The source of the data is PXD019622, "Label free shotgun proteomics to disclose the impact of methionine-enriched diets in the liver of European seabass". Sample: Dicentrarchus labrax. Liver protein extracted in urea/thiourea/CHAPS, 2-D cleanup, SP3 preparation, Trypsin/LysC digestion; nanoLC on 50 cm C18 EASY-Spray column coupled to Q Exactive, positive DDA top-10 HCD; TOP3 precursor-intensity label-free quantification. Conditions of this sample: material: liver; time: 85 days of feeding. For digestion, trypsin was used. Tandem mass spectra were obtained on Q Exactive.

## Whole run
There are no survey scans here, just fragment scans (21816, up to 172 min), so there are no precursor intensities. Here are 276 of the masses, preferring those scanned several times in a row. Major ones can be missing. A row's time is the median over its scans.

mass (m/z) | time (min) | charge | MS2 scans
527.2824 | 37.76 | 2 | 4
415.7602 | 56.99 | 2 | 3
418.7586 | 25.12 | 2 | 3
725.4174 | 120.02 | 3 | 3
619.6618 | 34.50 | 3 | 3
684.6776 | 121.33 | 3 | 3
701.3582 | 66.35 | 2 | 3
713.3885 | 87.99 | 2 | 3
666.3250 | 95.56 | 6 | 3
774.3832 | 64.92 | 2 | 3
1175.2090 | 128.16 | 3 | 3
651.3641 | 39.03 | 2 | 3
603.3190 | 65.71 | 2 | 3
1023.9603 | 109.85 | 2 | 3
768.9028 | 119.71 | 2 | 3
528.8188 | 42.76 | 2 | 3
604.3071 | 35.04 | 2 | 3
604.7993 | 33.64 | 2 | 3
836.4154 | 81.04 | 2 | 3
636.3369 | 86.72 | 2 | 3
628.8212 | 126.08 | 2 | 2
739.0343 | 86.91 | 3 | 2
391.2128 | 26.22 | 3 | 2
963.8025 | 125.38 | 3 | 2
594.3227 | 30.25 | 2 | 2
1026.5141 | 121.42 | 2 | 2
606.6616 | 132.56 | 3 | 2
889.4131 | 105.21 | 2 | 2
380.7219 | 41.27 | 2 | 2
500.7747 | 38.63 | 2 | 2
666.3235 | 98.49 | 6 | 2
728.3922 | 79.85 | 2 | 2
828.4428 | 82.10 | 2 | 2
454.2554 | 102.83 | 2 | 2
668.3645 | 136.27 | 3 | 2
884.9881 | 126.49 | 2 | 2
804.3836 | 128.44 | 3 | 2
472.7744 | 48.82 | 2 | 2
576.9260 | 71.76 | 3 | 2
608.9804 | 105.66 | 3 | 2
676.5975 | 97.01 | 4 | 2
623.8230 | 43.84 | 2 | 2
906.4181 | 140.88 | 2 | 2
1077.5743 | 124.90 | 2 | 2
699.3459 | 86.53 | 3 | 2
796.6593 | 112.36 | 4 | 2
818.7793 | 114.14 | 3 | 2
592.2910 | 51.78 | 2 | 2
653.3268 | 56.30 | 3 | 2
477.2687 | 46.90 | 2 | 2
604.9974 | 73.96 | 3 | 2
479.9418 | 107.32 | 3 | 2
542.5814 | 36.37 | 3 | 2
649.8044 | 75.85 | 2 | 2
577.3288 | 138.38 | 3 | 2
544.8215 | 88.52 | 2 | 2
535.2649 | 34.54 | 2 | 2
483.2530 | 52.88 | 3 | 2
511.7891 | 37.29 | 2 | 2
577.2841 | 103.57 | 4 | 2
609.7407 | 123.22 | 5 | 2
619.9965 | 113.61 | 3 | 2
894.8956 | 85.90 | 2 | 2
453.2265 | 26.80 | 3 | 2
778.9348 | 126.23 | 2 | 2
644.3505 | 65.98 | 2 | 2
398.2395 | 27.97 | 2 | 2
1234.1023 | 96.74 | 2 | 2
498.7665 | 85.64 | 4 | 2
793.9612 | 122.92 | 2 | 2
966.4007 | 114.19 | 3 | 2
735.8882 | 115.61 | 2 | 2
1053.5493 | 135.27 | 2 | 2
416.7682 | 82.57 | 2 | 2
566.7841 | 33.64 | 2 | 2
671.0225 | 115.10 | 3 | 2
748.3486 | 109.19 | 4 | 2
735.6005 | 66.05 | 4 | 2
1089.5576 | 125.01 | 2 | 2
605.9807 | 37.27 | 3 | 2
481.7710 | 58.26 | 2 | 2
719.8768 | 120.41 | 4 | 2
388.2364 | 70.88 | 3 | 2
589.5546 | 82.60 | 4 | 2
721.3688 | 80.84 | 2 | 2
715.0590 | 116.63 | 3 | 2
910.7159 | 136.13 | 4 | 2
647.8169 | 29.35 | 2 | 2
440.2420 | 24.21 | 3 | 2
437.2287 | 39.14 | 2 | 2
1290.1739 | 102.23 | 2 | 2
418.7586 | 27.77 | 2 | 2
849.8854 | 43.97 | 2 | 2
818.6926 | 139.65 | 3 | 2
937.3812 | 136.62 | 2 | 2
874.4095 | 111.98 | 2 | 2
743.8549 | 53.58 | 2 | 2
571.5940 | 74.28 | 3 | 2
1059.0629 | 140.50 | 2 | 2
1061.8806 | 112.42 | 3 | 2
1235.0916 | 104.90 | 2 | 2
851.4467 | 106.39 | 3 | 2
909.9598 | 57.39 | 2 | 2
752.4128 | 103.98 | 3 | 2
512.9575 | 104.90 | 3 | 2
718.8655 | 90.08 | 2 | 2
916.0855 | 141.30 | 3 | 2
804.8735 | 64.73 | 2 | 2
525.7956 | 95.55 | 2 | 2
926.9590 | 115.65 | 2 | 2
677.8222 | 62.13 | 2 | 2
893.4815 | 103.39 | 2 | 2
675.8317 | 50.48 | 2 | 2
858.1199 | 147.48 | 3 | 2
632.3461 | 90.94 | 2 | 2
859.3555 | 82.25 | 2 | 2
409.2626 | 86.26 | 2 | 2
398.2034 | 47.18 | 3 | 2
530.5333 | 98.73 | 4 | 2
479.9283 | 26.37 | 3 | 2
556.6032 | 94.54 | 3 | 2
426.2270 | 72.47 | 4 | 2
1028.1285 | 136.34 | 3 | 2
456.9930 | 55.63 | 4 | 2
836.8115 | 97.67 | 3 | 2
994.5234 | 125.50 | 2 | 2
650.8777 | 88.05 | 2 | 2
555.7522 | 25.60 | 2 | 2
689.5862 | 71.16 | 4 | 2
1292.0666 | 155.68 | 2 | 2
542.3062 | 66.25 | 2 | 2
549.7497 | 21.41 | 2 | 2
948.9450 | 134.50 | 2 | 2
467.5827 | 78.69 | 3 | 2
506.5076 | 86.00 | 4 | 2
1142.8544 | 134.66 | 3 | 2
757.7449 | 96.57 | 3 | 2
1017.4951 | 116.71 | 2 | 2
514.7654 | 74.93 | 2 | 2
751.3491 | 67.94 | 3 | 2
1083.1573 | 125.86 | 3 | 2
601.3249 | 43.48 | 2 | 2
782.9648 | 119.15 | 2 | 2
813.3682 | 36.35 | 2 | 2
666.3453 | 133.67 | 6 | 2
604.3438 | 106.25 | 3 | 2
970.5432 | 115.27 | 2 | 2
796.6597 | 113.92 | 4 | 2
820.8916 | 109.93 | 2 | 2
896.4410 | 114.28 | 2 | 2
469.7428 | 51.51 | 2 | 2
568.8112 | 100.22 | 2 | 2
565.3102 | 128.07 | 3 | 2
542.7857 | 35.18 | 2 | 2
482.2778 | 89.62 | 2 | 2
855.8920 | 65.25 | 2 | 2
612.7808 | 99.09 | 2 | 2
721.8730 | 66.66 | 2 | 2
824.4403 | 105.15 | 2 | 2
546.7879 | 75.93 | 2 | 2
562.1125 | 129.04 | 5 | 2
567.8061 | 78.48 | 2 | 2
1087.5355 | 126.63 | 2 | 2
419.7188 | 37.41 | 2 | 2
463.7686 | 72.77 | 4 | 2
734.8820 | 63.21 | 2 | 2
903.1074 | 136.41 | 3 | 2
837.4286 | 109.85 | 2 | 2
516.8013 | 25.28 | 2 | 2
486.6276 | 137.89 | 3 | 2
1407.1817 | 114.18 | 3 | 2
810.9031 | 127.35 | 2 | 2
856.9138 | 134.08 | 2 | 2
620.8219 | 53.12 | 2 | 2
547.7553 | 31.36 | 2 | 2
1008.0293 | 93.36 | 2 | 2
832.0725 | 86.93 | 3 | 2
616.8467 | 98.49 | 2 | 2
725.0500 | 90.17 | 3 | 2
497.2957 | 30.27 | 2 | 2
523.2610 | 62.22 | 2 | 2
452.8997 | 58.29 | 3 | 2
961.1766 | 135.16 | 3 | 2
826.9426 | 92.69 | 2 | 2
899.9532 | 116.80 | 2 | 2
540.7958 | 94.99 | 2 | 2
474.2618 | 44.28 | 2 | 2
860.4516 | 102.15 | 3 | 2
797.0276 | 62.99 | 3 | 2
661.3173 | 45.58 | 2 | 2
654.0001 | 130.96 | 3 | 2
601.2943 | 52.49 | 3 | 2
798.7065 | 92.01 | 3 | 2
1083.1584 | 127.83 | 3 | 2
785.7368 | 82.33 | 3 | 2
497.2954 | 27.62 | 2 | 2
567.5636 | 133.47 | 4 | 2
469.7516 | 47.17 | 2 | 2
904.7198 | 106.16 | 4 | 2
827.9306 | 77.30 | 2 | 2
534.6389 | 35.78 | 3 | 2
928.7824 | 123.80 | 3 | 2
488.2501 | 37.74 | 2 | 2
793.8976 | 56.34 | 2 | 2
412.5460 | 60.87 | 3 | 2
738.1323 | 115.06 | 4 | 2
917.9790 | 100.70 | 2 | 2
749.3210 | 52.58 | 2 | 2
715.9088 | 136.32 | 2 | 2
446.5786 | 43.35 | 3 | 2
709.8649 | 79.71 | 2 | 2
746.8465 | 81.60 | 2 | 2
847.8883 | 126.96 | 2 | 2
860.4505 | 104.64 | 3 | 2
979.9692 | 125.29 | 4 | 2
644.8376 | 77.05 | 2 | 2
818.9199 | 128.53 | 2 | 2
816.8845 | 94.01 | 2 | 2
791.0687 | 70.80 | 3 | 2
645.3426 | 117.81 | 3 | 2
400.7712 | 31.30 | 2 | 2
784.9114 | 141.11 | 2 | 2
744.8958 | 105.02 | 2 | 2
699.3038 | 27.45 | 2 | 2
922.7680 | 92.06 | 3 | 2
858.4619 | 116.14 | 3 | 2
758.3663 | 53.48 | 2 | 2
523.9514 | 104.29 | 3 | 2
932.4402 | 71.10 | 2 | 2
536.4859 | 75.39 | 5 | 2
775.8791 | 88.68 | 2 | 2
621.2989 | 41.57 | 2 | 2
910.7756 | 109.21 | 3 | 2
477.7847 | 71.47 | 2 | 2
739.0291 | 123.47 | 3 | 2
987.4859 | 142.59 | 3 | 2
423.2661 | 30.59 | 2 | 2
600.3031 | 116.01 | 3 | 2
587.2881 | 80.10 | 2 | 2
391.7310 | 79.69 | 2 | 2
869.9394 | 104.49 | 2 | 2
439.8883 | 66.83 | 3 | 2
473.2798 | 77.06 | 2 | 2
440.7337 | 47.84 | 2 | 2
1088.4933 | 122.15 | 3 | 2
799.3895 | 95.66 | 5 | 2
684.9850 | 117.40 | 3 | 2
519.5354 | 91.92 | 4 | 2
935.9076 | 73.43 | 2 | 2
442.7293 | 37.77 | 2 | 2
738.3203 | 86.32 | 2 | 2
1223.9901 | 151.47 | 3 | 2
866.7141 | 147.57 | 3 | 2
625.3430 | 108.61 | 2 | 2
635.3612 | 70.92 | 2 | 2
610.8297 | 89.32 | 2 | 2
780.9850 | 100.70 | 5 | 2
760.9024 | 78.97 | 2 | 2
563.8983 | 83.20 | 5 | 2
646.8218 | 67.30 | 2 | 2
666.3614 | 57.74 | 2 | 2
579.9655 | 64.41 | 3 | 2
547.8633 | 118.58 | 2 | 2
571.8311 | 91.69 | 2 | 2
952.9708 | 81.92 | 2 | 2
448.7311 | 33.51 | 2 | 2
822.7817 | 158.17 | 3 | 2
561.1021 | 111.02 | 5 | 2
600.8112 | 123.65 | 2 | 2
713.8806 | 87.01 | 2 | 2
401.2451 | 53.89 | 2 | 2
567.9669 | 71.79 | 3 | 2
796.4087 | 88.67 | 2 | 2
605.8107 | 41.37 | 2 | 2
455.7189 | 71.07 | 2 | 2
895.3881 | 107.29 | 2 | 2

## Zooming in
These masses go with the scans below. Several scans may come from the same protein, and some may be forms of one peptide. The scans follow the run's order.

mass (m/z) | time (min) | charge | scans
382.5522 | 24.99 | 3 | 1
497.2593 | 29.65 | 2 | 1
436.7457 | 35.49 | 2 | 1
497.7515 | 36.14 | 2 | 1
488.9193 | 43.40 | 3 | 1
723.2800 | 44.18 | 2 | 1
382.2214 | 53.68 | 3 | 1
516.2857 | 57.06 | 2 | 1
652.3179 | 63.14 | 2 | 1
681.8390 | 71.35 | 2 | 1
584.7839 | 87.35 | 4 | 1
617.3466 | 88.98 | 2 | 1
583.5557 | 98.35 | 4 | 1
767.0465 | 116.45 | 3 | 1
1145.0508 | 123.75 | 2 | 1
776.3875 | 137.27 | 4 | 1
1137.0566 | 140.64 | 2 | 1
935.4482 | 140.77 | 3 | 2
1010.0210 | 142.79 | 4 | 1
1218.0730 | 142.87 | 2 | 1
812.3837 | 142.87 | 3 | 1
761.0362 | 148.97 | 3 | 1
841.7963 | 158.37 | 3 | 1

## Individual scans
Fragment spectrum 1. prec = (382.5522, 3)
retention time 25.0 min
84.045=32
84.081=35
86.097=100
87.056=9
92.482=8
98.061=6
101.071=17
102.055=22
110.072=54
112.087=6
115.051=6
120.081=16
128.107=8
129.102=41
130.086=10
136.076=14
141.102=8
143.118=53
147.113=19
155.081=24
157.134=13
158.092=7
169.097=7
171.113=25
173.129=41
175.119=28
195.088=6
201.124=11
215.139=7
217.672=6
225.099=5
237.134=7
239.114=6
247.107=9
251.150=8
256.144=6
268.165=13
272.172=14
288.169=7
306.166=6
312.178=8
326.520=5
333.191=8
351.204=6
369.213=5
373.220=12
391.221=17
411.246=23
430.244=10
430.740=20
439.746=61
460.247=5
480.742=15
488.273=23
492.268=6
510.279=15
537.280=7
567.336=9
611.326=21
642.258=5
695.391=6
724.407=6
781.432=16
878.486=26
Annotated peaks: 86.097 = imm. L/I, 439.746 = y(8)(2+), 110.072 = imm. H, 143.118 = a(2), 175.119 = y(1), 878.486 = y(8), 171.113 = b(2), 155.081 = internal-PG, 488.273 = y(9)(2+), 611.326 = y(5), 430.740 = y(8)-H2O(2+), 391.221 = y(7)(2+), 781.432 = y(7), 510.279 = y(4), 272.172 = y(2), 268.165 = b(3), 373.220 = y(3), 141.102 = internal-AP-CO, 215.139 = internal-LT, 158.092 = y(1)-NH3, 169.097 = internal-AP, 239.114 = internal-TH, 306.166 = y(5)(2+), 724.407 = y(6), 112.087 = imm. R-NH3, 492.268 = y(4)-H2O, 369.213 = internal-PGLT
Proposed sequence: VAPPGLTHTPR
Reliability: confident, 99%
Runners-up: none found

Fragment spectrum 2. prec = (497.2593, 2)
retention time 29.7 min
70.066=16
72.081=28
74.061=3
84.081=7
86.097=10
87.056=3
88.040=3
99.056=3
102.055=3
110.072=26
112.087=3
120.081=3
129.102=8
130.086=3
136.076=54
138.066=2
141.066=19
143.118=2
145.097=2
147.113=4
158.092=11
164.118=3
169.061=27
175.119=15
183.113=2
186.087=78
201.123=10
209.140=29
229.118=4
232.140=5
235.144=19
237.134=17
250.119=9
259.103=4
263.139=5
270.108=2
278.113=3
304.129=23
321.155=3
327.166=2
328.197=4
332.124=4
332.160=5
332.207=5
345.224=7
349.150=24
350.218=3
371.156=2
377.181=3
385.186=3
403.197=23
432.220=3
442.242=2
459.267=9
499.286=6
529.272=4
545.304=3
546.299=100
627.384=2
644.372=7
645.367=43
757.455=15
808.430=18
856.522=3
Annotated peaks: 546.299 = y(5), 186.087 = b(2), 136.076 = imm. Y, 645.367 = y(6), 72.081 = imm. V, 169.061 = b(2)-NH3, 349.150 = b(3), 235.144 = internal-YV-CO, 808.430 = y(7), 175.119 = y(1), 158.092 = a(2), 86.097 = imm. L/I, 250.119 = internal-NY-CO, 459.267 = y(4), 345.224 = y(3), 263.139 = internal-YV, 259.103 = internal-SNG, 332.124 = b(3)-NH3, 529.272 = y(5)-NH3, 328.197 = y(3)-NH3, 278.113 = internal-NY, 377.181 = internal-NYV, 87.056 = imm. N, 321.155 = a(3), 112.087 = imm. R-NH3, 442.242 = y(4)-NH3
Proposed sequence: ANYVSNGLR
Reliability: confident, 99%
Runners-up: none found
Further peaks fit a co-eluting peptide: HVIVLAEGR, 2+, precursor 497.30. Ions: 232.140 = y(2), 237.134 = b(2), 350.218 = b(3), 432.220 = y(4), 545.304 = y(5), 644.372 = y(6), 757.455 = y(7), 856.522 = y(8)

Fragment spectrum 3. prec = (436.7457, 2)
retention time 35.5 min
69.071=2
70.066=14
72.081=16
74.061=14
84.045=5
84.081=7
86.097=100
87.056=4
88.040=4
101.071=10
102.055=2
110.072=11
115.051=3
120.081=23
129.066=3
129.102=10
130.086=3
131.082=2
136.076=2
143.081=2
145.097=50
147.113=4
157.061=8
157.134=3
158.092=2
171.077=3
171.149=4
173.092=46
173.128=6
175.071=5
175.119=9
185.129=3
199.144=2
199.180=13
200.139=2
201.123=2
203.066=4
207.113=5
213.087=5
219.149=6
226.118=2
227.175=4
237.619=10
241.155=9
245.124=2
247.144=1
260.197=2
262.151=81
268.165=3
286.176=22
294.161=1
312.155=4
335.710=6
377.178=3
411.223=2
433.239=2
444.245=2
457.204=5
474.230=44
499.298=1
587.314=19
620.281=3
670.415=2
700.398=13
Annotated peaks: 86.097 = imm. L/I, 262.151 = y(2), 145.097 = a(2), 173.092 = b(2), 474.230 = y(4), 286.176 = b(3), 587.314 = y(5), 74.061 = a(1), 70.066 = imm. P, 199.180 = internal-IL-CO, 700.398 = y(6), 237.619 = y(4)(2+), 175.119 = y(1), 457.204 = y(4)-NH3, 175.071 = internal-DS-CO, 213.087 = internal-PD, 227.175 = internal-IL, 88.040 = imm. D, 203.066 = internal-DS, 185.129 = internal-AI, 377.178 = y(3), 268.165 = b(3)-H2O, 157.134 = internal-AI-CO, 245.124 = y(2)-NH3, 158.092 = y(1)-NH3, 294.161 = y(5)(2+)
Proposed sequence: TAILPDSR
Reliability: confident, 99%
Runners-up: none found

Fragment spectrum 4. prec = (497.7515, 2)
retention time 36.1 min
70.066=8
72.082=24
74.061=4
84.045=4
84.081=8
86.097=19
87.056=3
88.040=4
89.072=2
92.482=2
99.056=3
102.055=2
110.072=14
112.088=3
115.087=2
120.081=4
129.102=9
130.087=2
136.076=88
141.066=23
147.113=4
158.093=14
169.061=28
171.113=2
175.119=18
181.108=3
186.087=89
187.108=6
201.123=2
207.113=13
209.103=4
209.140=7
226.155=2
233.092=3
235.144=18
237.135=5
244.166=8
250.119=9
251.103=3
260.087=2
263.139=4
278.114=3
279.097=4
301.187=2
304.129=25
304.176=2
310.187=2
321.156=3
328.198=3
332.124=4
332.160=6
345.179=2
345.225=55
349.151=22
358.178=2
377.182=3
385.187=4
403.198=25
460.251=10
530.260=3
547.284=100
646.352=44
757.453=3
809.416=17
Compared with scan 2, this peptide measures about 0.98 Da heavier. Recurring here: that scan's b(2), b(3), y(1) and y(3). Shifted by that mass: scan 2's y(4) to 460.251, y(5) to 547.284, y(6) to 646.352, y(7) to 809.416.
Annotated peaks: 547.284 = y(5), 186.087 = b(2), 136.076 = imm. Y, 345.225 = y(3), 646.352 = y(6), 169.061 = b(2)-NH3, 72.082 = imm. V, 349.151 = b(3), 86.097 = imm. L/I, 235.144 = internal-YV-CO, 175.119 = y(1), 809.416 = y(7), 158.093 = a(2), 460.251 = y(4), 250.119 = internal-NY-CO, 187.108 = internal-VS, 263.139 = internal-YV, 332.124 = b(3)-NH3, 278.114 = internal-NY, 87.056 = imm. N, 530.260 = y(5)-NH3, 321.156 = a(3), 112.088 = imm. R-NH3, 377.182 = internal-NYV, 328.198 = y(3)-NH3, 260.087 = internal-SN(+0.98)G, 171.113 = internal-GL
Proposed sequence: ANYVSN(+0.98)GLR
Reliability: confident, 99%
Runners-up: none found

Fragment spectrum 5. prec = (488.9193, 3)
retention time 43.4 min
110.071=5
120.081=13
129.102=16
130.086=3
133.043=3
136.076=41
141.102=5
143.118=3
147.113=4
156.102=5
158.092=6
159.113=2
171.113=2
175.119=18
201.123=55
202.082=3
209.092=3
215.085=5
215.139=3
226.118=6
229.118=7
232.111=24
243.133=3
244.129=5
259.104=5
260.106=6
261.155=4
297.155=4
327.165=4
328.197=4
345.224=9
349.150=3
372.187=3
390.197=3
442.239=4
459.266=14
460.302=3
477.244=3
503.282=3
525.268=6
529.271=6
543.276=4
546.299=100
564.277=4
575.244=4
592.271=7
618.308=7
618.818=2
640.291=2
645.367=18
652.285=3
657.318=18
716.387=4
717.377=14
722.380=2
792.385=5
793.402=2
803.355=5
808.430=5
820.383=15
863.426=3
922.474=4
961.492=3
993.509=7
Compared with scan 2, this peptide measures about 471.23 Da heavier. Shared peaks include that scan's y(1), y(3), y(4), y(5), y(6) and y(7). Moved by the same mass: scan 2's b(2) to 657.318 (b(6) here), b(3) to 820.383 (b(7) here).
Annotated peaks: 546.299 = y(5), 201.123 = a(2), 136.076 = imm. Y, 175.119 = y(1), 645.367 = y(6), 657.318 = b(6), 820.383 = b(7), 459.266 = y(4), 345.224 = y(3), 229.118 = b(2), 993.509 = y(9), 529.271 = y(5)-NH3, 158.092 = y(1)-NH3, 525.268 = b(5)-H2O, 259.104 = internal-SNG, 808.430 = y(7), 244.129 = internal-DK, 803.355 = b(7)-NH3, 792.385 = a(7), 442.239 = y(4)-NH3, 543.276 = b(5), 922.474 = y(8), 328.197 = y(3)-NH3, 477.244 = internal-KANY, 372.187 = internal-SNGL, 202.082 = internal-SN, 349.150 = internal-ANY, 143.118 = internal-GL-CO, 640.291 = b(6)-NH3, 171.113 = internal-GL, 618.818 = y(11)(2+)
Proposed sequence: DIDKANYVSNGLR
Reliability: confident, 99%
Runners-up: none found

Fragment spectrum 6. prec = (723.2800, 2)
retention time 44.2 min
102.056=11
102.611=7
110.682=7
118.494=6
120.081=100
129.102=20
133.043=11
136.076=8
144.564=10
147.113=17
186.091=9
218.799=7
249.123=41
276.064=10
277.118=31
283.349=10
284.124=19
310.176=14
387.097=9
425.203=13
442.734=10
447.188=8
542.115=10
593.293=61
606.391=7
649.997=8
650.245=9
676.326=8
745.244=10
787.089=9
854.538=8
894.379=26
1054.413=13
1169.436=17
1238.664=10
Annotated peaks: 120.081 = imm. F, 593.293 = y(5), 249.123 = a(2), 277.118 = b(2), 894.379 = y(8), 129.102 = y(1)-H2O, 284.124 = internal-DPA, 147.113 = y(1), 1169.436 = y(10), 310.176 = y(2), 1054.413 = y(9), 425.203 = y(3), 102.056 = imm. E, 133.043 = imm. C(cam), 276.064 = internal-DC(+57.02), 136.076 = imm. Y, 447.188 = internal-PADY
Proposed sequence: FEDC(+57.02)GEDPADYK
Reliability: confident, 99%
Runners-up: none found

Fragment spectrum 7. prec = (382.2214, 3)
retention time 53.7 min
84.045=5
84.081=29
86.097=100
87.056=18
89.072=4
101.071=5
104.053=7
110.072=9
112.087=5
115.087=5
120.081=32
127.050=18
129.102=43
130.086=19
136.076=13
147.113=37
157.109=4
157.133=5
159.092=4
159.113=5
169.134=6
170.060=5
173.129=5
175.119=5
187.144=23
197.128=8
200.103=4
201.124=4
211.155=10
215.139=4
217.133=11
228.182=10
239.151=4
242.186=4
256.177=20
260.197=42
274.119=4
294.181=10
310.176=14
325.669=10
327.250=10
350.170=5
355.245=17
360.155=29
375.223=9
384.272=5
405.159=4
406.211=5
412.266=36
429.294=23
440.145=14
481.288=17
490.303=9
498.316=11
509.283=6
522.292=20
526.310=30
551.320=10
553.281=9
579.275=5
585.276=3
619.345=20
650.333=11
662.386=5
Annotated peaks: 86.097 = imm. L/I, 129.102 = y(1)-H2O, 260.197 = y(2), 147.113 = y(1), 412.266 = b(4), 120.081 = b(2)-NH3(2+), 526.310 = b(5), 360.155 = internal-PFD, 84.081 = imm. K-NH3, 256.177 = b(2), 619.345 = y(5), 522.292 = y(4), 130.086 = y(1)-NH3, 87.056 = imm. N, 355.245 = b(3), 310.176 = y(5)(2+), 498.316 = a(5), 228.182 = a(2), 327.250 = a(3), 375.223 = y(3), 509.283 = b(5)-NH3, 112.087 = imm. R-NH3, 384.272 = a(4), 239.151 = b(2)-NH3, 242.186 = y(2)-H2O
Proposed sequence: RVVGNPFDLK
Reliability: confident, 99%
Runners-up: none found

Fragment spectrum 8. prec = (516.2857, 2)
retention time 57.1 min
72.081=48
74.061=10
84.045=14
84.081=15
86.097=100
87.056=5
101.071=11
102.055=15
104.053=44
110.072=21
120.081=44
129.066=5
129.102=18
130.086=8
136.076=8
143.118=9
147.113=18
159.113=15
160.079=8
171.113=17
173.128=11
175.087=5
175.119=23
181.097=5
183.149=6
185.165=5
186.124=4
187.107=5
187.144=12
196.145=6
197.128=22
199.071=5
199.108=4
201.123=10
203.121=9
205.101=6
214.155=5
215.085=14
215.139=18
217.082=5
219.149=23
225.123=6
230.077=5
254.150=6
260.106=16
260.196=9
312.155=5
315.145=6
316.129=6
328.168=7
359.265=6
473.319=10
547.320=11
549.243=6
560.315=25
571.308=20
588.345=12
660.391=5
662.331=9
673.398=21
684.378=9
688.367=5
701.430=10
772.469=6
Annotated peaks: 86.097 = imm. L/I, 72.081 = imm. V, 104.053 = imm. M, 560.315 = y(5), 175.119 = y(1), 673.398 = y(6), 260.106 = b(3), 84.045 = imm. Q-NH3, 101.071 = a(2), 772.469 = y(7), 129.066 = b(2)
Proposed sequence: GAMVLGQSLR
Reliability: confident, 99%
Runners-up: none found

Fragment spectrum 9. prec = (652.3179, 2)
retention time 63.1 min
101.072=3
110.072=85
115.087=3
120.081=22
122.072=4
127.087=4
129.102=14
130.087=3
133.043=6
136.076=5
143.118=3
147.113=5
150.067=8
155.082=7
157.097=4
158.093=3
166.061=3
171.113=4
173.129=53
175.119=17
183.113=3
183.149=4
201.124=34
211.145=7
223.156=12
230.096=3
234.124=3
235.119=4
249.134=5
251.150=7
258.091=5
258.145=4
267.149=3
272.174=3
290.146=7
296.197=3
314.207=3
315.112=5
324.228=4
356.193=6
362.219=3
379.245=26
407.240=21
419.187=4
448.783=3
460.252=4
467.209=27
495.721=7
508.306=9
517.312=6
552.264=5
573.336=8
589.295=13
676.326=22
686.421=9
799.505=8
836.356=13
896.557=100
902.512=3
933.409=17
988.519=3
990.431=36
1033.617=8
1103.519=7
Annotated peaks: 173.129 = a(2), 990.431 = y(9), 201.124 = b(2), 467.209 = y(8)(2+), 676.326 = y(6), 175.119 = y(1), 933.409 = y(8), 836.356 = y(7), 589.295 = y(5), 290.146 = y(2), 1103.519 = y(10), 495.721 = y(9)(2+), 133.043 = imm. C(cam), 315.112 = internal-GPC(+57.02), 552.264 = y(10)(2+), 258.145 = internal-SGI, 419.187 = y(3), 158.093 = y(1)-NH3, 314.207 = b(3), 183.113 = b(2)-H2O, 296.197 = b(3)-H2O
Proposed sequence: SLLGPC(+57.02)SGIEDR
Reliability: confident, 99%
Runners-up: none found

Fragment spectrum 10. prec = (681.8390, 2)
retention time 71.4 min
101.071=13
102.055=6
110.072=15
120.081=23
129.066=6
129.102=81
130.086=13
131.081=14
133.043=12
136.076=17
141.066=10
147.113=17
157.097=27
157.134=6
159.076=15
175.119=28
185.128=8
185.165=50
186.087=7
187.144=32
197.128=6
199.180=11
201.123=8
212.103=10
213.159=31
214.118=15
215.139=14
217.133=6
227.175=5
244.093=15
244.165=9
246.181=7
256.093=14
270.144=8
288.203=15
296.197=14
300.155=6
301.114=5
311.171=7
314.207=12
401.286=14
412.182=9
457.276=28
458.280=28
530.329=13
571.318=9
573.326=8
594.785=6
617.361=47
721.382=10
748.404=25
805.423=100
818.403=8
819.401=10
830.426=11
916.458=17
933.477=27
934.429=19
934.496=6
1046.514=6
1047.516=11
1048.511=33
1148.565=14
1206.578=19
Annotated peaks: 805.423 = y(7), 129.102 = a(2), 617.361 = y(5), 1048.511 = y(9), 175.119 = y(1), 157.097 = b(2), 933.477 = y(8), 748.404 = y(6), 1206.578 = y(11), 916.458 = y(8)-NH3, 288.203 = y(2), 159.076 = internal-GT, 214.118 = b(3), 244.093 = internal-DQ, 131.081 = internal-GT-CO, 401.286 = y(3), 101.071 = imm. Q, 530.329 = y(4), 199.180 = internal-IL-CO, 141.066 = internal-GT-H2O, 412.182 = b(5)-H2O, 186.087 = internal-QG, 594.785 = y(11)-H2O(2+), 102.055 = imm. E, 227.175 = internal-IL, 301.114 = internal-DQG
Proposed sequence: GVGTDQGMSEILR
Reliability: confident, 99%
Runners-up: none found

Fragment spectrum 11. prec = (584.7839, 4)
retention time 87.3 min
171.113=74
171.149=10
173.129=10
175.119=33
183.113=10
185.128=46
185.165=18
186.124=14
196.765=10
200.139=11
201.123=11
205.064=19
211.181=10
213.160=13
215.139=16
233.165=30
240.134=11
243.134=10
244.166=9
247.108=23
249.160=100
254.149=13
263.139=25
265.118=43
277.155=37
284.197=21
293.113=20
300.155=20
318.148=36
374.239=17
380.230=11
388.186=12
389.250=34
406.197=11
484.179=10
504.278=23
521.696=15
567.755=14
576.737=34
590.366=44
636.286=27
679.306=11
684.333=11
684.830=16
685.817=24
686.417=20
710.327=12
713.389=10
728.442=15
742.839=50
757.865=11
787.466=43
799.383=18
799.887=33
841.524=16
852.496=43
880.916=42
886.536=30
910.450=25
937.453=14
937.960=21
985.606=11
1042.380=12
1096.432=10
Annotated peaks: 171.113 = b(2), 742.839 = y(12)(2+), 880.916 = y(14)(2+), 389.250 = y(3), 799.887 = y(13)(2+) 13C, 175.119 = y(1), 636.286 = y(10)(2+), 685.817 = y(11)(2+), 504.278 = y(4), 937.960 = y(15)(2+) 13C, 300.155 = b(3), 799.383 = y(13)(2+), 567.755 = y(9)(2+), 937.453 = y(15)(2+), 186.124 = y(3)-H2O(2+), 388.186 = internal-LEY-H2O, 406.197 = internal-LEY
Proposed sequence: GLEYLYLNVHDEDRDDLTR
Reliability: confident, 99%
Runners-up: none found

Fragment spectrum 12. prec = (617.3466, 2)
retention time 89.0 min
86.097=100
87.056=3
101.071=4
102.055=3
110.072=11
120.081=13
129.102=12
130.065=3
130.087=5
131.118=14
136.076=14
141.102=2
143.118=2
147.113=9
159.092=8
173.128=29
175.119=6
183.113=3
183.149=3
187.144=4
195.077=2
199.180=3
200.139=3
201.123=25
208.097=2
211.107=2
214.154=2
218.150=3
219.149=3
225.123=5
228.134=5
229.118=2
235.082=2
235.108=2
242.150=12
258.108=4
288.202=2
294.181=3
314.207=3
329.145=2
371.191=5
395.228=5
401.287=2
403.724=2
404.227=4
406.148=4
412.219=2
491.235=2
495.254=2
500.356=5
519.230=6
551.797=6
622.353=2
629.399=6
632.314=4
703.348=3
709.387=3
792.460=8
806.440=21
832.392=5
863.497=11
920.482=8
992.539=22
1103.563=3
Annotated peaks: 86.097 = imm. L/I, 173.128 = a(2), 201.123 = b(2), 806.440 = y(7), 120.081 = imm. F, 129.102 = y(1)-H2O, 147.113 = y(1), 920.482 = y(8), 130.087 = y(1)-NH3, 228.134 = internal-IN, 395.228 = y(3), 200.139 = internal-IN-CO, 314.207 = b(3), 183.113 = b(2)-H2O, 294.181 = y(2), 709.387 = y(6), 87.056 = imm. N, 412.219 = internal-INPS, 403.724 = y(7)(2+), 622.353 = y(5)
Proposed sequence: SLINPSNITFK
Reliability: confident, 98%
Runners-up: none found

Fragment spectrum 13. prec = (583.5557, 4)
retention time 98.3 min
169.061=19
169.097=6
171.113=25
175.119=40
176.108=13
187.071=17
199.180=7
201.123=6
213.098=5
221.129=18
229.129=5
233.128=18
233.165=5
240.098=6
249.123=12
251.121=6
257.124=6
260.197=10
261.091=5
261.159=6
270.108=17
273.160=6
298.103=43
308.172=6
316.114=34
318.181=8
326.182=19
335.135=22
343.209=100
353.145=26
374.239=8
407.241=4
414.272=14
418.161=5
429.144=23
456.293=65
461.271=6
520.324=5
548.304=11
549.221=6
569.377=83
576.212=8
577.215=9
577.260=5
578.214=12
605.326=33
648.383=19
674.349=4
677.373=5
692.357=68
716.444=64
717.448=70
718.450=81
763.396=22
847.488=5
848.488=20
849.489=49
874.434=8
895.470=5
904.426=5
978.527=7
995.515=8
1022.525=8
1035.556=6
Annotated peaks: 692.357 = y(7), 605.326 = y(6), 171.113 = b(2), 763.396 = y(8), 548.304 = y(5), 260.197 = y(2), 374.239 = y(3), 318.181 = b(3), 874.434 = b(9)-H2O, 461.271 = y(4), 674.349 = y(7)-H2O
Proposed sequence: VAFTGSTEVGHLIQQASGSSNLK
Reliability: probable, 90%
Runners-up: none found

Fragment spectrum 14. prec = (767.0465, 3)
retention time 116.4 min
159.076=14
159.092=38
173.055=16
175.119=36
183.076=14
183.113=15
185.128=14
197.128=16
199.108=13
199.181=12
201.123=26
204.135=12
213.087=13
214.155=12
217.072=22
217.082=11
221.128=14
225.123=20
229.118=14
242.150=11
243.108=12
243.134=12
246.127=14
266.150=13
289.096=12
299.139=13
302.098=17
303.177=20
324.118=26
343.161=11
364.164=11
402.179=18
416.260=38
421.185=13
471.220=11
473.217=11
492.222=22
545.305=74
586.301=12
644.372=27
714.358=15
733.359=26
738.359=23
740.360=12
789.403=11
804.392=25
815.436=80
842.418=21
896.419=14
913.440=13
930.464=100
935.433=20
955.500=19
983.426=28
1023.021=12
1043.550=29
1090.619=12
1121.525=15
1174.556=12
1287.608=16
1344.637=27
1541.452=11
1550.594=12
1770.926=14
Annotated peaks: 930.464 = y(8), 815.436 = y(7), 545.305 = y(4), 416.260 = y(3), 175.119 = y(1), 1043.550 = y(9), 644.372 = y(5), 1344.637 = y(12), 201.123 = internal-LD-CO, 842.418 = b(7), 303.177 = y(2), 225.123 = internal-EL-H2O, 955.500 = b(8), 402.179 = internal-QC(+57.02)L, 302.098 = internal-GDE, 173.055 = internal-GD, 1287.608 = y(11), 714.358 = b(6), 229.118 = internal-LD, 185.128 = b(2), 913.440 = y(8)-NH3, 214.155 = internal-LQ-CO, 243.134 = internal-EL, 289.096 = internal-QC(+57.02), 586.301 = b(5), 473.217 = b(4), 242.150 = internal-LQ, 343.161 = internal-NVE
Proposed sequence: LAQC(+57.02)LQQIGDELDGNVELQR
Reliability: confident, 99%
Runners-up: none found

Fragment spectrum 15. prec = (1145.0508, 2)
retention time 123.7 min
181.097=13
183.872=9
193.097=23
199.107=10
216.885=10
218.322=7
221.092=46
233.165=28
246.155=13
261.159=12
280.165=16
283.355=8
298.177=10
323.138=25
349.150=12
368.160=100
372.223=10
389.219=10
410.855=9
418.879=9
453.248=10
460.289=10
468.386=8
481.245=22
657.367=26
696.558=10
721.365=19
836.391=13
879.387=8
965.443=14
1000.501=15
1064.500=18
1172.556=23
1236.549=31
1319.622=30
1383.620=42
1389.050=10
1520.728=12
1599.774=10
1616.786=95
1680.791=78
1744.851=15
Annotated peaks: 368.160 = b(3), 1616.786 = y(15)-CH4SO, 1680.791 = y(15), 221.092 = b(2), 1383.620 = y(12), 1236.549 = y(11), 1319.622 = y(12)-CH4SO, 233.165 = internal-FI-CO, 657.367 = y(6)-CH4SO, 193.097 = a(2), 1172.556 = y(11)-CH4SO, 481.245 = b(4), 721.365 = y(6), 1064.500 = y(9), 280.165 = internal-PTV-H2O, 1000.501 = y(9)-CH4SO, 1744.851 = y(16)-CH4SO, 965.443 = y(8), 181.097 = internal-PT-H2O, 246.155 = y(2), 836.391 = y(7), 261.159 = internal-FI, 460.289 = y(4), 453.248 = a(4), 389.219 = internal-FIQ, 298.177 = internal-PTV, 199.107 = internal-PT
Proposed sequence: GYFIQPTVFGDVEDNM(+15.99)TIAR
Reliability: confident, 99%
Runners-up: none found

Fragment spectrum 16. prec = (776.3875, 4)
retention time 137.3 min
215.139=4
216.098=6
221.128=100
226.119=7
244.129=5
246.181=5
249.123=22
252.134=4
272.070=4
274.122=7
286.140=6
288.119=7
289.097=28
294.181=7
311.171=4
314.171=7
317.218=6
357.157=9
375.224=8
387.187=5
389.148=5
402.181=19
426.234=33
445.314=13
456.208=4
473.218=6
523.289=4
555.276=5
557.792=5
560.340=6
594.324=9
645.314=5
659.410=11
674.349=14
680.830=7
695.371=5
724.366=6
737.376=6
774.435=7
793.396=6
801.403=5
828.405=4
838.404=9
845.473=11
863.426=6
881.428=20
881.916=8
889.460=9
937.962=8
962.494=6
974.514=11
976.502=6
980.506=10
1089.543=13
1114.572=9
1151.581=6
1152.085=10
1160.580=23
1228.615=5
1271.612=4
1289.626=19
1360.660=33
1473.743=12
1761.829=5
Annotated peaks: 221.128 = a(2), 1360.660 = y(13), 426.234 = internal-PTIN, 289.097 = internal-C(+57.02)Q, 1160.580 = y(11), 249.123 = b(2), 881.428 = y(16)(2+), 402.181 = internal-IC(+57.02)Q, 1289.626 = y(12), 674.349 = b(6), 445.314 = y(4), 1089.543 = y(10), 1473.743 = y(14), 974.514 = y(9), 659.410 = y(6), 845.473 = y(8), 594.324 = internal-PTINPA, 937.962 = y(17)(2+), 680.830 = y(13)(2+), 274.122 = internal-IC(+57.02), 288.119 = internal-TGE, 774.435 = y(7), 314.171 = internal-IAE, 317.218 = y(3), 286.140 = internal-GEV, 473.218 = internal-C(+57.02)QIA, 560.340 = y(5), 737.376 = y(14)(2+), 1761.829 = y(16), 801.403 = y(15)(2+), 645.314 = y(12)(2+), 555.276 = internal-PATGEV, 246.181 = y(2), 1228.615 = b(12), 387.187 = internal-TGEV, 244.129 = internal-DK, 1271.612 = y(12)-H2O, 456.208 = internal-PATGE, 215.139 = internal-TI, 523.289 = internal-PTINP
Proposed sequence: TFPTINPATGEVIC(+57.02)QIAEADEADVDKAVK
Reliability: confident, 99%
Runners-up: none found

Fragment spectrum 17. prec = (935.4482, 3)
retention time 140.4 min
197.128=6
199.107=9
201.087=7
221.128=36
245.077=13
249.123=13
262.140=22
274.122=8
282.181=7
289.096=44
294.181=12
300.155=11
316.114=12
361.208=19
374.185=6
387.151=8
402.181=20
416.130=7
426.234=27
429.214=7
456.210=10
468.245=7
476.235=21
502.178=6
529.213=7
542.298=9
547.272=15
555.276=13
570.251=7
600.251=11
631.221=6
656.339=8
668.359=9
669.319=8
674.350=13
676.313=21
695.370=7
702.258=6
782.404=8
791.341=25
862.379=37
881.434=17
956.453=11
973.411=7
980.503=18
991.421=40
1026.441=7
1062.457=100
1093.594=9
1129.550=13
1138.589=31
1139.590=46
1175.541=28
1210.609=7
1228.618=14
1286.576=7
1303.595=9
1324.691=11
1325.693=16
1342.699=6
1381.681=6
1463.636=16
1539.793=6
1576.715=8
Against scan 16, the neutral mass is about 298.20 Da lighter. Recurring here: scan 16's b(2), b(6) and b(12). Shifted by that mass: scan 16's y(5) to 262.140 (y(2) here), y(6) to 361.208 (y(3) here), y(7) to 476.235 (y(4) here), y(8) to 547.272 (y(5) here), y(9) to 676.313 (y(6) here).
Annotated peaks: 1062.457 = y(10), 289.096 = internal-C(+57.02)Q, 991.421 = y(9), 862.379 = y(8), 221.128 = a(2), 1175.541 = y(11), 426.234 = internal-PTIN, 791.341 = y(7), 262.140 = y(2), 476.235 = y(4), 676.313 = y(6), 402.181 = internal-IC(+57.02)Q, 361.208 = y(3), 1463.636 = y(13), 547.272 = y(5), 1228.618 = b(12), 555.276 = internal-PATGEV, 674.350 = b(6), 249.123 = b(2), 1129.550 = b(11), 245.077 = internal-DE, 316.114 = internal-EAD, 456.210 = internal-PATGE, 542.298 = b(5)-H2O, 1303.595 = y(12), 199.107 = internal-PT, 274.122 = internal-IC(+57.02), 387.151 = internal-AEAD, 1576.715 = y(14), 656.339 = b(6)-H2O, 1286.576 = y(12)-NH3, 1210.609 = b(12)-H2O, 429.214 = b(4)-H2O, 973.411 = y(9)-H2O, 201.087 = internal-AE
Proposed sequence: TFPTINPATGEVIC(+57.02)QIAEADEADVDK
Reliability: confident, 99%
Runners-up: none found

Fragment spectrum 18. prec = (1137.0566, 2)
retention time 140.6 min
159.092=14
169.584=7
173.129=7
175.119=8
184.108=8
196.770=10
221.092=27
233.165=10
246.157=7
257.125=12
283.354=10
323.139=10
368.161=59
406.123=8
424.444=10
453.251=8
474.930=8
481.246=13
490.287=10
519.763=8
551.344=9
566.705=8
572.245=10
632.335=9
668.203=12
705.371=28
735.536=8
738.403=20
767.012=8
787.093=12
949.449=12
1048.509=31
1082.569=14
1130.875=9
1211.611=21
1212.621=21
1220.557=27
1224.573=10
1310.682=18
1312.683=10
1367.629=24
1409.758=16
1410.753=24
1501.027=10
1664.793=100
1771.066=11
Against scan 15, the neutral mass is about 15.99 Da lighter. Shared peaks include scan 15's b(2), b(3), b(4) and y(2). Shifted by that mass: that scan's y(6) to 705.371, y(8) to 949.449, y(9) to 1048.509, y(11) to 1220.557, y(12) to 1367.629.
Annotated peaks: 1664.793 = y(15), 368.161 = b(3), 1048.509 = y(9), 705.371 = y(6), 221.092 = b(2), 1220.557 = y(11), 1367.629 = y(12), 481.246 = b(4), 949.449 = y(8), 175.119 = y(1), 453.251 = a(4), 246.157 = y(2)
Proposed sequence: GYFIQPTVFGDVEDNMTIAR
Reliability: probable, 90%
Runners-up: none found

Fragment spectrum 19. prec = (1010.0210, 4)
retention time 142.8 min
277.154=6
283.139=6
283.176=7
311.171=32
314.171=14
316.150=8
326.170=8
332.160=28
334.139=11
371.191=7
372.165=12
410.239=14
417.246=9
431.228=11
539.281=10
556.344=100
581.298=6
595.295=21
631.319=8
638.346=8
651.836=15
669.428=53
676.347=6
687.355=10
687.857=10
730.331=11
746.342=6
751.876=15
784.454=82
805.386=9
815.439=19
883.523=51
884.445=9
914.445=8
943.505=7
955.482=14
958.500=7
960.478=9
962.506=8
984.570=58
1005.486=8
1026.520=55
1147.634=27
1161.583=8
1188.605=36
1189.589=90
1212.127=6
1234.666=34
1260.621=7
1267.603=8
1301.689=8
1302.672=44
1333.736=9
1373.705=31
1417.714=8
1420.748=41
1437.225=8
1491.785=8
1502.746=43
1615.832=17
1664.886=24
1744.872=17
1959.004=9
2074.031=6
Annotated peaks: 556.344 = y(5), 1189.589 = b(11), 784.454 = y(7), 984.570 = y(9), 1026.520 = b(10), 669.428 = y(6), 883.523 = y(8), 1302.672 = b(12), 1502.746 = b(14), 1234.666 = y(11), 311.171 = internal-PNV, 1373.705 = b(13), 332.160 = internal-PYA, 1147.634 = y(10), 1664.886 = y(15), 595.295 = b(11)(2+), 1615.832 = b(15), 1744.872 = b(16), 751.876 = b(14)(2+), 651.836 = b(12)(2+), 955.482 = b(9), 410.239 = internal-PNVV, 314.171 = internal-AIE, 431.228 = internal-PYAV, 687.857 = b(13)(2+) 13C, 687.355 = b(13)(2+), 1333.736 = y(12), 884.445 = b(8), 1959.004 = b(18), 1161.583 = a(11), 326.170 = internal-DLP, 316.150 = internal-TVD, 283.176 = internal-GKP, 371.191 = b(4), 277.154 = internal-YL, 2074.031 = b(19)
Proposed sequence: LADAIERDAAYLAELETLDNGKPYAVSYTVDLPNVVK
Reliability: confident, 99%
Runners-up: none found

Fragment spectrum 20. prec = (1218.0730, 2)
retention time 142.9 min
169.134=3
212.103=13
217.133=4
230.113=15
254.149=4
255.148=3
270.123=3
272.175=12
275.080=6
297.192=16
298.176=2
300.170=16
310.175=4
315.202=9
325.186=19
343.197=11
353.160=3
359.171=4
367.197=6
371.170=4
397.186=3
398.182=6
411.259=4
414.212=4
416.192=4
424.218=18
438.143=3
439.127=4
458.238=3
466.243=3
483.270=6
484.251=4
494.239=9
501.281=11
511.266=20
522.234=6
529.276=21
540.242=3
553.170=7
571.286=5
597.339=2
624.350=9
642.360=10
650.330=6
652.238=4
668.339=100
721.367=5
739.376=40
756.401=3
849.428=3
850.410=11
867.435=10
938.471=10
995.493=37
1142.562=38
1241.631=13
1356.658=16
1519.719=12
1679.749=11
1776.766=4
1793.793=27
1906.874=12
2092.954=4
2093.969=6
Annotated peaks: 668.339 = y(6), 739.376 = y(7), 1142.562 = y(11), 995.493 = y(10), 1793.793 = y(16), 529.276 = b(5), 511.266 = b(5)-H2O, 325.186 = b(4)-H2O, 424.218 = y(4), 300.170 = internal-IW, 1356.658 = y(13), 230.113 = b(3), 1241.631 = y(12), 212.103 = b(3)-H2O, 272.175 = internal-IW-CO, 1519.719 = y(14), 1906.874 = y(17), 1679.749 = y(15), 501.281 = a(5), 850.410 = y(8)-NH3, 343.197 = b(4), 867.435 = y(8), 642.360 = b(6), 938.471 = y(9), 624.350 = b(6)-H2O, 315.202 = a(4), 553.170 = internal-NC(+57.02)YD, 522.234 = internal-PFGGY, 2093.969 = y(18) 13C, 367.197 = y(3), 275.080 = internal-NC(+57.02), 571.286 = y(5), 359.171 = internal-PFGG, 2092.954 = y(18), 1776.766 = y(16)-NH3, 439.127 = internal-C(+57.02)YD, 310.175 = y(2), 414.212 = internal-WIN, 458.238 = internal-GTIW, 756.401 = b(7), 438.143 = internal-NC(+57.02)Y
Proposed sequence: AGTIWINC(+57.02)YDVFGAQAPFGGYK
Reliability: confident, 99%
Runners-up: none found

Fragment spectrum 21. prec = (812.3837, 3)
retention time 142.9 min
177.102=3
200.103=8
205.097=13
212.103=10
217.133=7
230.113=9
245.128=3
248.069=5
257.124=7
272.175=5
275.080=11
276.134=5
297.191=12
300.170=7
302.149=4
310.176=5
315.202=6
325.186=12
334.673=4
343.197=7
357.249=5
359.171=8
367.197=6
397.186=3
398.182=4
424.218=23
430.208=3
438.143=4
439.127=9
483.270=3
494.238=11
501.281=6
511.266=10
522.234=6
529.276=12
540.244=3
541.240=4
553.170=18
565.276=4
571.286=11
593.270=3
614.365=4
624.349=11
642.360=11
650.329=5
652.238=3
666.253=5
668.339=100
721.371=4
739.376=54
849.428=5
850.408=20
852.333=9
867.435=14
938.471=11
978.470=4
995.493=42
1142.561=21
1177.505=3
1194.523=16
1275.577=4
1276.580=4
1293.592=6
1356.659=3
Same neutral mass as scan 20, at another charge and at about the same time. The peaks in common include scan 20's y(5), y(6), y(7), y(8), y(9), y(10), y(11) and y(13).
Annotated peaks: 668.339 = y(6), 739.376 = y(7), 995.493 = y(10), 424.218 = y(4), 1142.561 = y(11), 850.408 = y(8)-NH3, 553.170 = internal-NC(+57.02)YD, 1194.523 = b(10), 867.435 = y(8), 205.097 = internal-FG, 529.276 = b(5), 325.186 = b(4)-H2O, 938.471 = y(9), 642.360 = b(6), 624.349 = b(6)-H2O, 571.286 = y(5), 275.080 = internal-NC(+57.02), 511.266 = b(5)-H2O, 212.103 = b(3)-H2O, 439.127 = internal-C(+57.02)YD, 230.113 = b(3), 200.103 = internal-AQ, 359.171 = internal-PFGG, 300.170 = internal-IW, 257.124 = internal-GAQ, 343.197 = b(4), 217.133 = internal-PF-CO, 1293.592 = b(11), 522.234 = internal-PFGGY, 367.197 = y(3), 501.281 = a(5), 315.202 = a(4), 272.175 = internal-IW-CO, 310.176 = y(2), 276.134 = internal-FGA, 334.673 = y(6)(2+), 302.149 = internal-PFG, 614.365 = a(6), 978.470 = y(10)-NH3, 1276.580 = b(11)-H2O 13C, 1275.577 = b(11)-H2O, 438.143 = internal-NC(+57.02)Y, 245.128 = internal-PF, 1177.505 = b(10)-NH3, 177.102 = internal-FG-CO, 1356.659 = y(13)
Proposed sequence: AGTIWINC(+57.02)YDVFGAQAPFGGYK
Reliability: probable, 90%
Runners-up: none found

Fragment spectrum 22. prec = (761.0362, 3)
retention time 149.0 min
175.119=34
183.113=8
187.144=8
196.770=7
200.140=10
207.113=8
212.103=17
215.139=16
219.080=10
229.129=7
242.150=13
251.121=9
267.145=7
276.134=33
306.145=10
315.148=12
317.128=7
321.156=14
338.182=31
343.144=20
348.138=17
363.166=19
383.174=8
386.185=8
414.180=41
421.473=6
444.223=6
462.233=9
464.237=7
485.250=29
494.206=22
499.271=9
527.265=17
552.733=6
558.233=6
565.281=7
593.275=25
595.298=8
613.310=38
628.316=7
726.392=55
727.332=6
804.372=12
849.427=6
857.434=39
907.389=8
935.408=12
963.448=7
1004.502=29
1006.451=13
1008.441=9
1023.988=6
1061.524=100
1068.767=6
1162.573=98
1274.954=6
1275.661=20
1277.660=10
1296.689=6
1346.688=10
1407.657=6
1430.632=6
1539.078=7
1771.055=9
Annotated peaks: 1061.524 = y(8), 1162.573 = y(9), 726.392 = y(5), 414.180 = internal-PGGMA, 857.434 = y(6), 613.310 = y(4), 175.119 = y(1), 276.134 = internal-FQ, 338.182 = y(2), 485.250 = y(3), 1004.502 = y(7), 593.275 = b(5), 494.206 = b(4), 1275.661 = y(10), 343.144 = internal-PGGM, 363.166 = internal-SFQ, 348.138 = b(3)-H2O, 212.103 = internal-PGG, 527.265 = internal-PGGMAI, 215.139 = internal-IT, 321.156 = y(2)-NH3, 242.150 = internal-LQ, 1006.451 = b(10), 804.372 = b(8), 935.408 = b(9), 219.080 = b(2), 306.145 = internal-TGF, 1346.688 = y(11), 462.233 = internal-SFQV, 187.144 = internal-IT-CO, 595.298 = y(4)-H2O, 565.281 = a(5), 317.128 = internal-GGMA
Proposed sequence: MSFQVPGGMAITGFMLQFYR
Reliability: confident, 99%
Runners-up: none found

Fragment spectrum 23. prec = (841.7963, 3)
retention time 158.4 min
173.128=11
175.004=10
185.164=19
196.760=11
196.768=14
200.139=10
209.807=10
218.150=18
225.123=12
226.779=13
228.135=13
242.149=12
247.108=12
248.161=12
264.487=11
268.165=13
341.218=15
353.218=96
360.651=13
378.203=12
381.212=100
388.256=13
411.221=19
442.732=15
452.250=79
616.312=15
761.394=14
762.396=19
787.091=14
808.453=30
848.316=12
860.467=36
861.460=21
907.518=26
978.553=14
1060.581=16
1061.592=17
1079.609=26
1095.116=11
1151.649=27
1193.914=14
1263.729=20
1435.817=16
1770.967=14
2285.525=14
Annotated peaks: 381.212 = b(4), 353.218 = a(4), 452.250 = b(5), 808.453 = y(7), 907.518 = y(8), 1079.609 = y(10), 1263.729 = y(12), 411.221 = y(3), 1061.592 = y(10)-H2O, 1435.817 = y(14), 341.218 = internal-LNL, 978.553 = y(9), 228.135 = internal-GVA, 378.203 = internal-YIT, 248.161 = y(2), 225.123 = b(2)
Proposed sequence: (-17.03)-QIGVAYITATSTALATAVGLNLYTK
Reliability: probable, 90%
Runners-up: none found

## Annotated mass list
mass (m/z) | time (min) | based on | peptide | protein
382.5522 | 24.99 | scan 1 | VAPPGLTHTPR | atp1b1b
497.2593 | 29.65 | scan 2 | ANYVSNGLR | aldehyde dehydrogenase (NAD(+)) (A0A8C4I7D7)
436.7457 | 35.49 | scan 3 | TAILPDSR | sfxn2
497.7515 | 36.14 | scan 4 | ANYVSN(+0.98)GLR | aldehyde dehydrogenase (NAD(+)) (A0A8C4I7D7)
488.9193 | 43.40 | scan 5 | DIDKANYVSNGLR | aldehyde dehydrogenase (NAD(+)) (A0A8C4I7D7)
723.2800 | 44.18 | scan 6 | FEDC(+57.02)GEDPADYK | atp1b1b
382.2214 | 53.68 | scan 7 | RVVGNPFDLK | aldehyde dehydrogenase (NAD(+)) (A0A8C4I7D7)
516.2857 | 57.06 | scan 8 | GAMVLGQSLR | gyg1a
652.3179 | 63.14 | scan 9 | SLLGPC(+57.02)SGIEDR | atp1b1b
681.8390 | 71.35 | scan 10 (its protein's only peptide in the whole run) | GVGTDQGMSEILR | s100v2 (rests on one peptide)
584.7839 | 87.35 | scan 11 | GLEYLYLNVHDEDRDDLTR | Dynein light intermediate chain (A0A8P4KMQ0)
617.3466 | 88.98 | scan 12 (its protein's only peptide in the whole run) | SLINPSNITFK | LYPLA1 (rests on one peptide)
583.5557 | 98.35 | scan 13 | VAFTGSTEVGHLIQQASGSSNLK | aldehyde dehydrogenase (NAD(+)) (A0A8C4I7D7)
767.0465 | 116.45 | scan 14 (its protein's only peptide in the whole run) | LAQC(+57.02)LQQIGDELDGNVELQR | BCL2 associated X, apoptosis regulator a (A0A8C4H3M6) (rests on one peptide)
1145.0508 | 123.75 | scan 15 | GYFIQPTVFGDVEDNM(+15.99)TIAR | aldehyde dehydrogenase (NAD(+)) (A0A8C4I7D7)
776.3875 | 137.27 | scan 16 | TFPTINPATGEVIC(+57.02)QIAEADEADVDKAVK | aldehyde dehydrogenase (NAD(+)) (A0A8C4I7D7)
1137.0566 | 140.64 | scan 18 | GYFIQPTVFGDVEDNMTIAR | aldehyde dehydrogenase (NAD(+)) (A0A8C4I7D7)
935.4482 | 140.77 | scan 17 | TFPTINPATGEVIC(+57.02)QIAEADEADVDK | aldehyde dehydrogenase (NAD(+)) (A0A8C4I7D7)
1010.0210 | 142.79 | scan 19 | LADAIERDAAYLAELETLDNGKPYAVSYTVDLPNVVK | aldehyde dehydrogenase (NAD(+)) (A0A8C4I7D7)
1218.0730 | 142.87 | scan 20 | AGTIWINC(+57.02)YDVFGAQAPFGGYK | aldehyde dehydrogenase (NAD(+)) (A0A8C4I7D7)
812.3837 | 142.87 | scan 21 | AGTIWINC(+57.02)YDVFGAQAPFGGYK | aldehyde dehydrogenase (NAD(+)) (A0A8C4I7D7)
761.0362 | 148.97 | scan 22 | MSFQVPGGMAITGFMLQFYR | sfxn2
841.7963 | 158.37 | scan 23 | (-17.03)-QIGVAYITATSTALATAVGLNLYTK | sfxn2

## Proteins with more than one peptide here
- Scans 1, 6 and 9: 3 peptides of Sodium/potassium-transporting ATPase subunit beta (atp1b1b, A0A8C4GJA0). These scans cover residues 70-80, 121-132 and 152-163 of its 301 residues.
- Scans 2, 4, 5, 7, 13, 15, 16, 17, 18, 19, 20 and 21: 9 peptides of aldehyde dehydrogenase (NAD(+)) (LOC127367446, A0A8C4I7D7). These scans cover residues 90-118, 145-181, 295-317, 383-392, 432-451 and 489-523 of its 554 residues.
- Scans 3, 22 and 23: 3 peptides of Sidoreflexin (sfxn2, A0A8C4INY6). These scans cover residues 33-40, 90-109 and 143-167 of its 320 residues.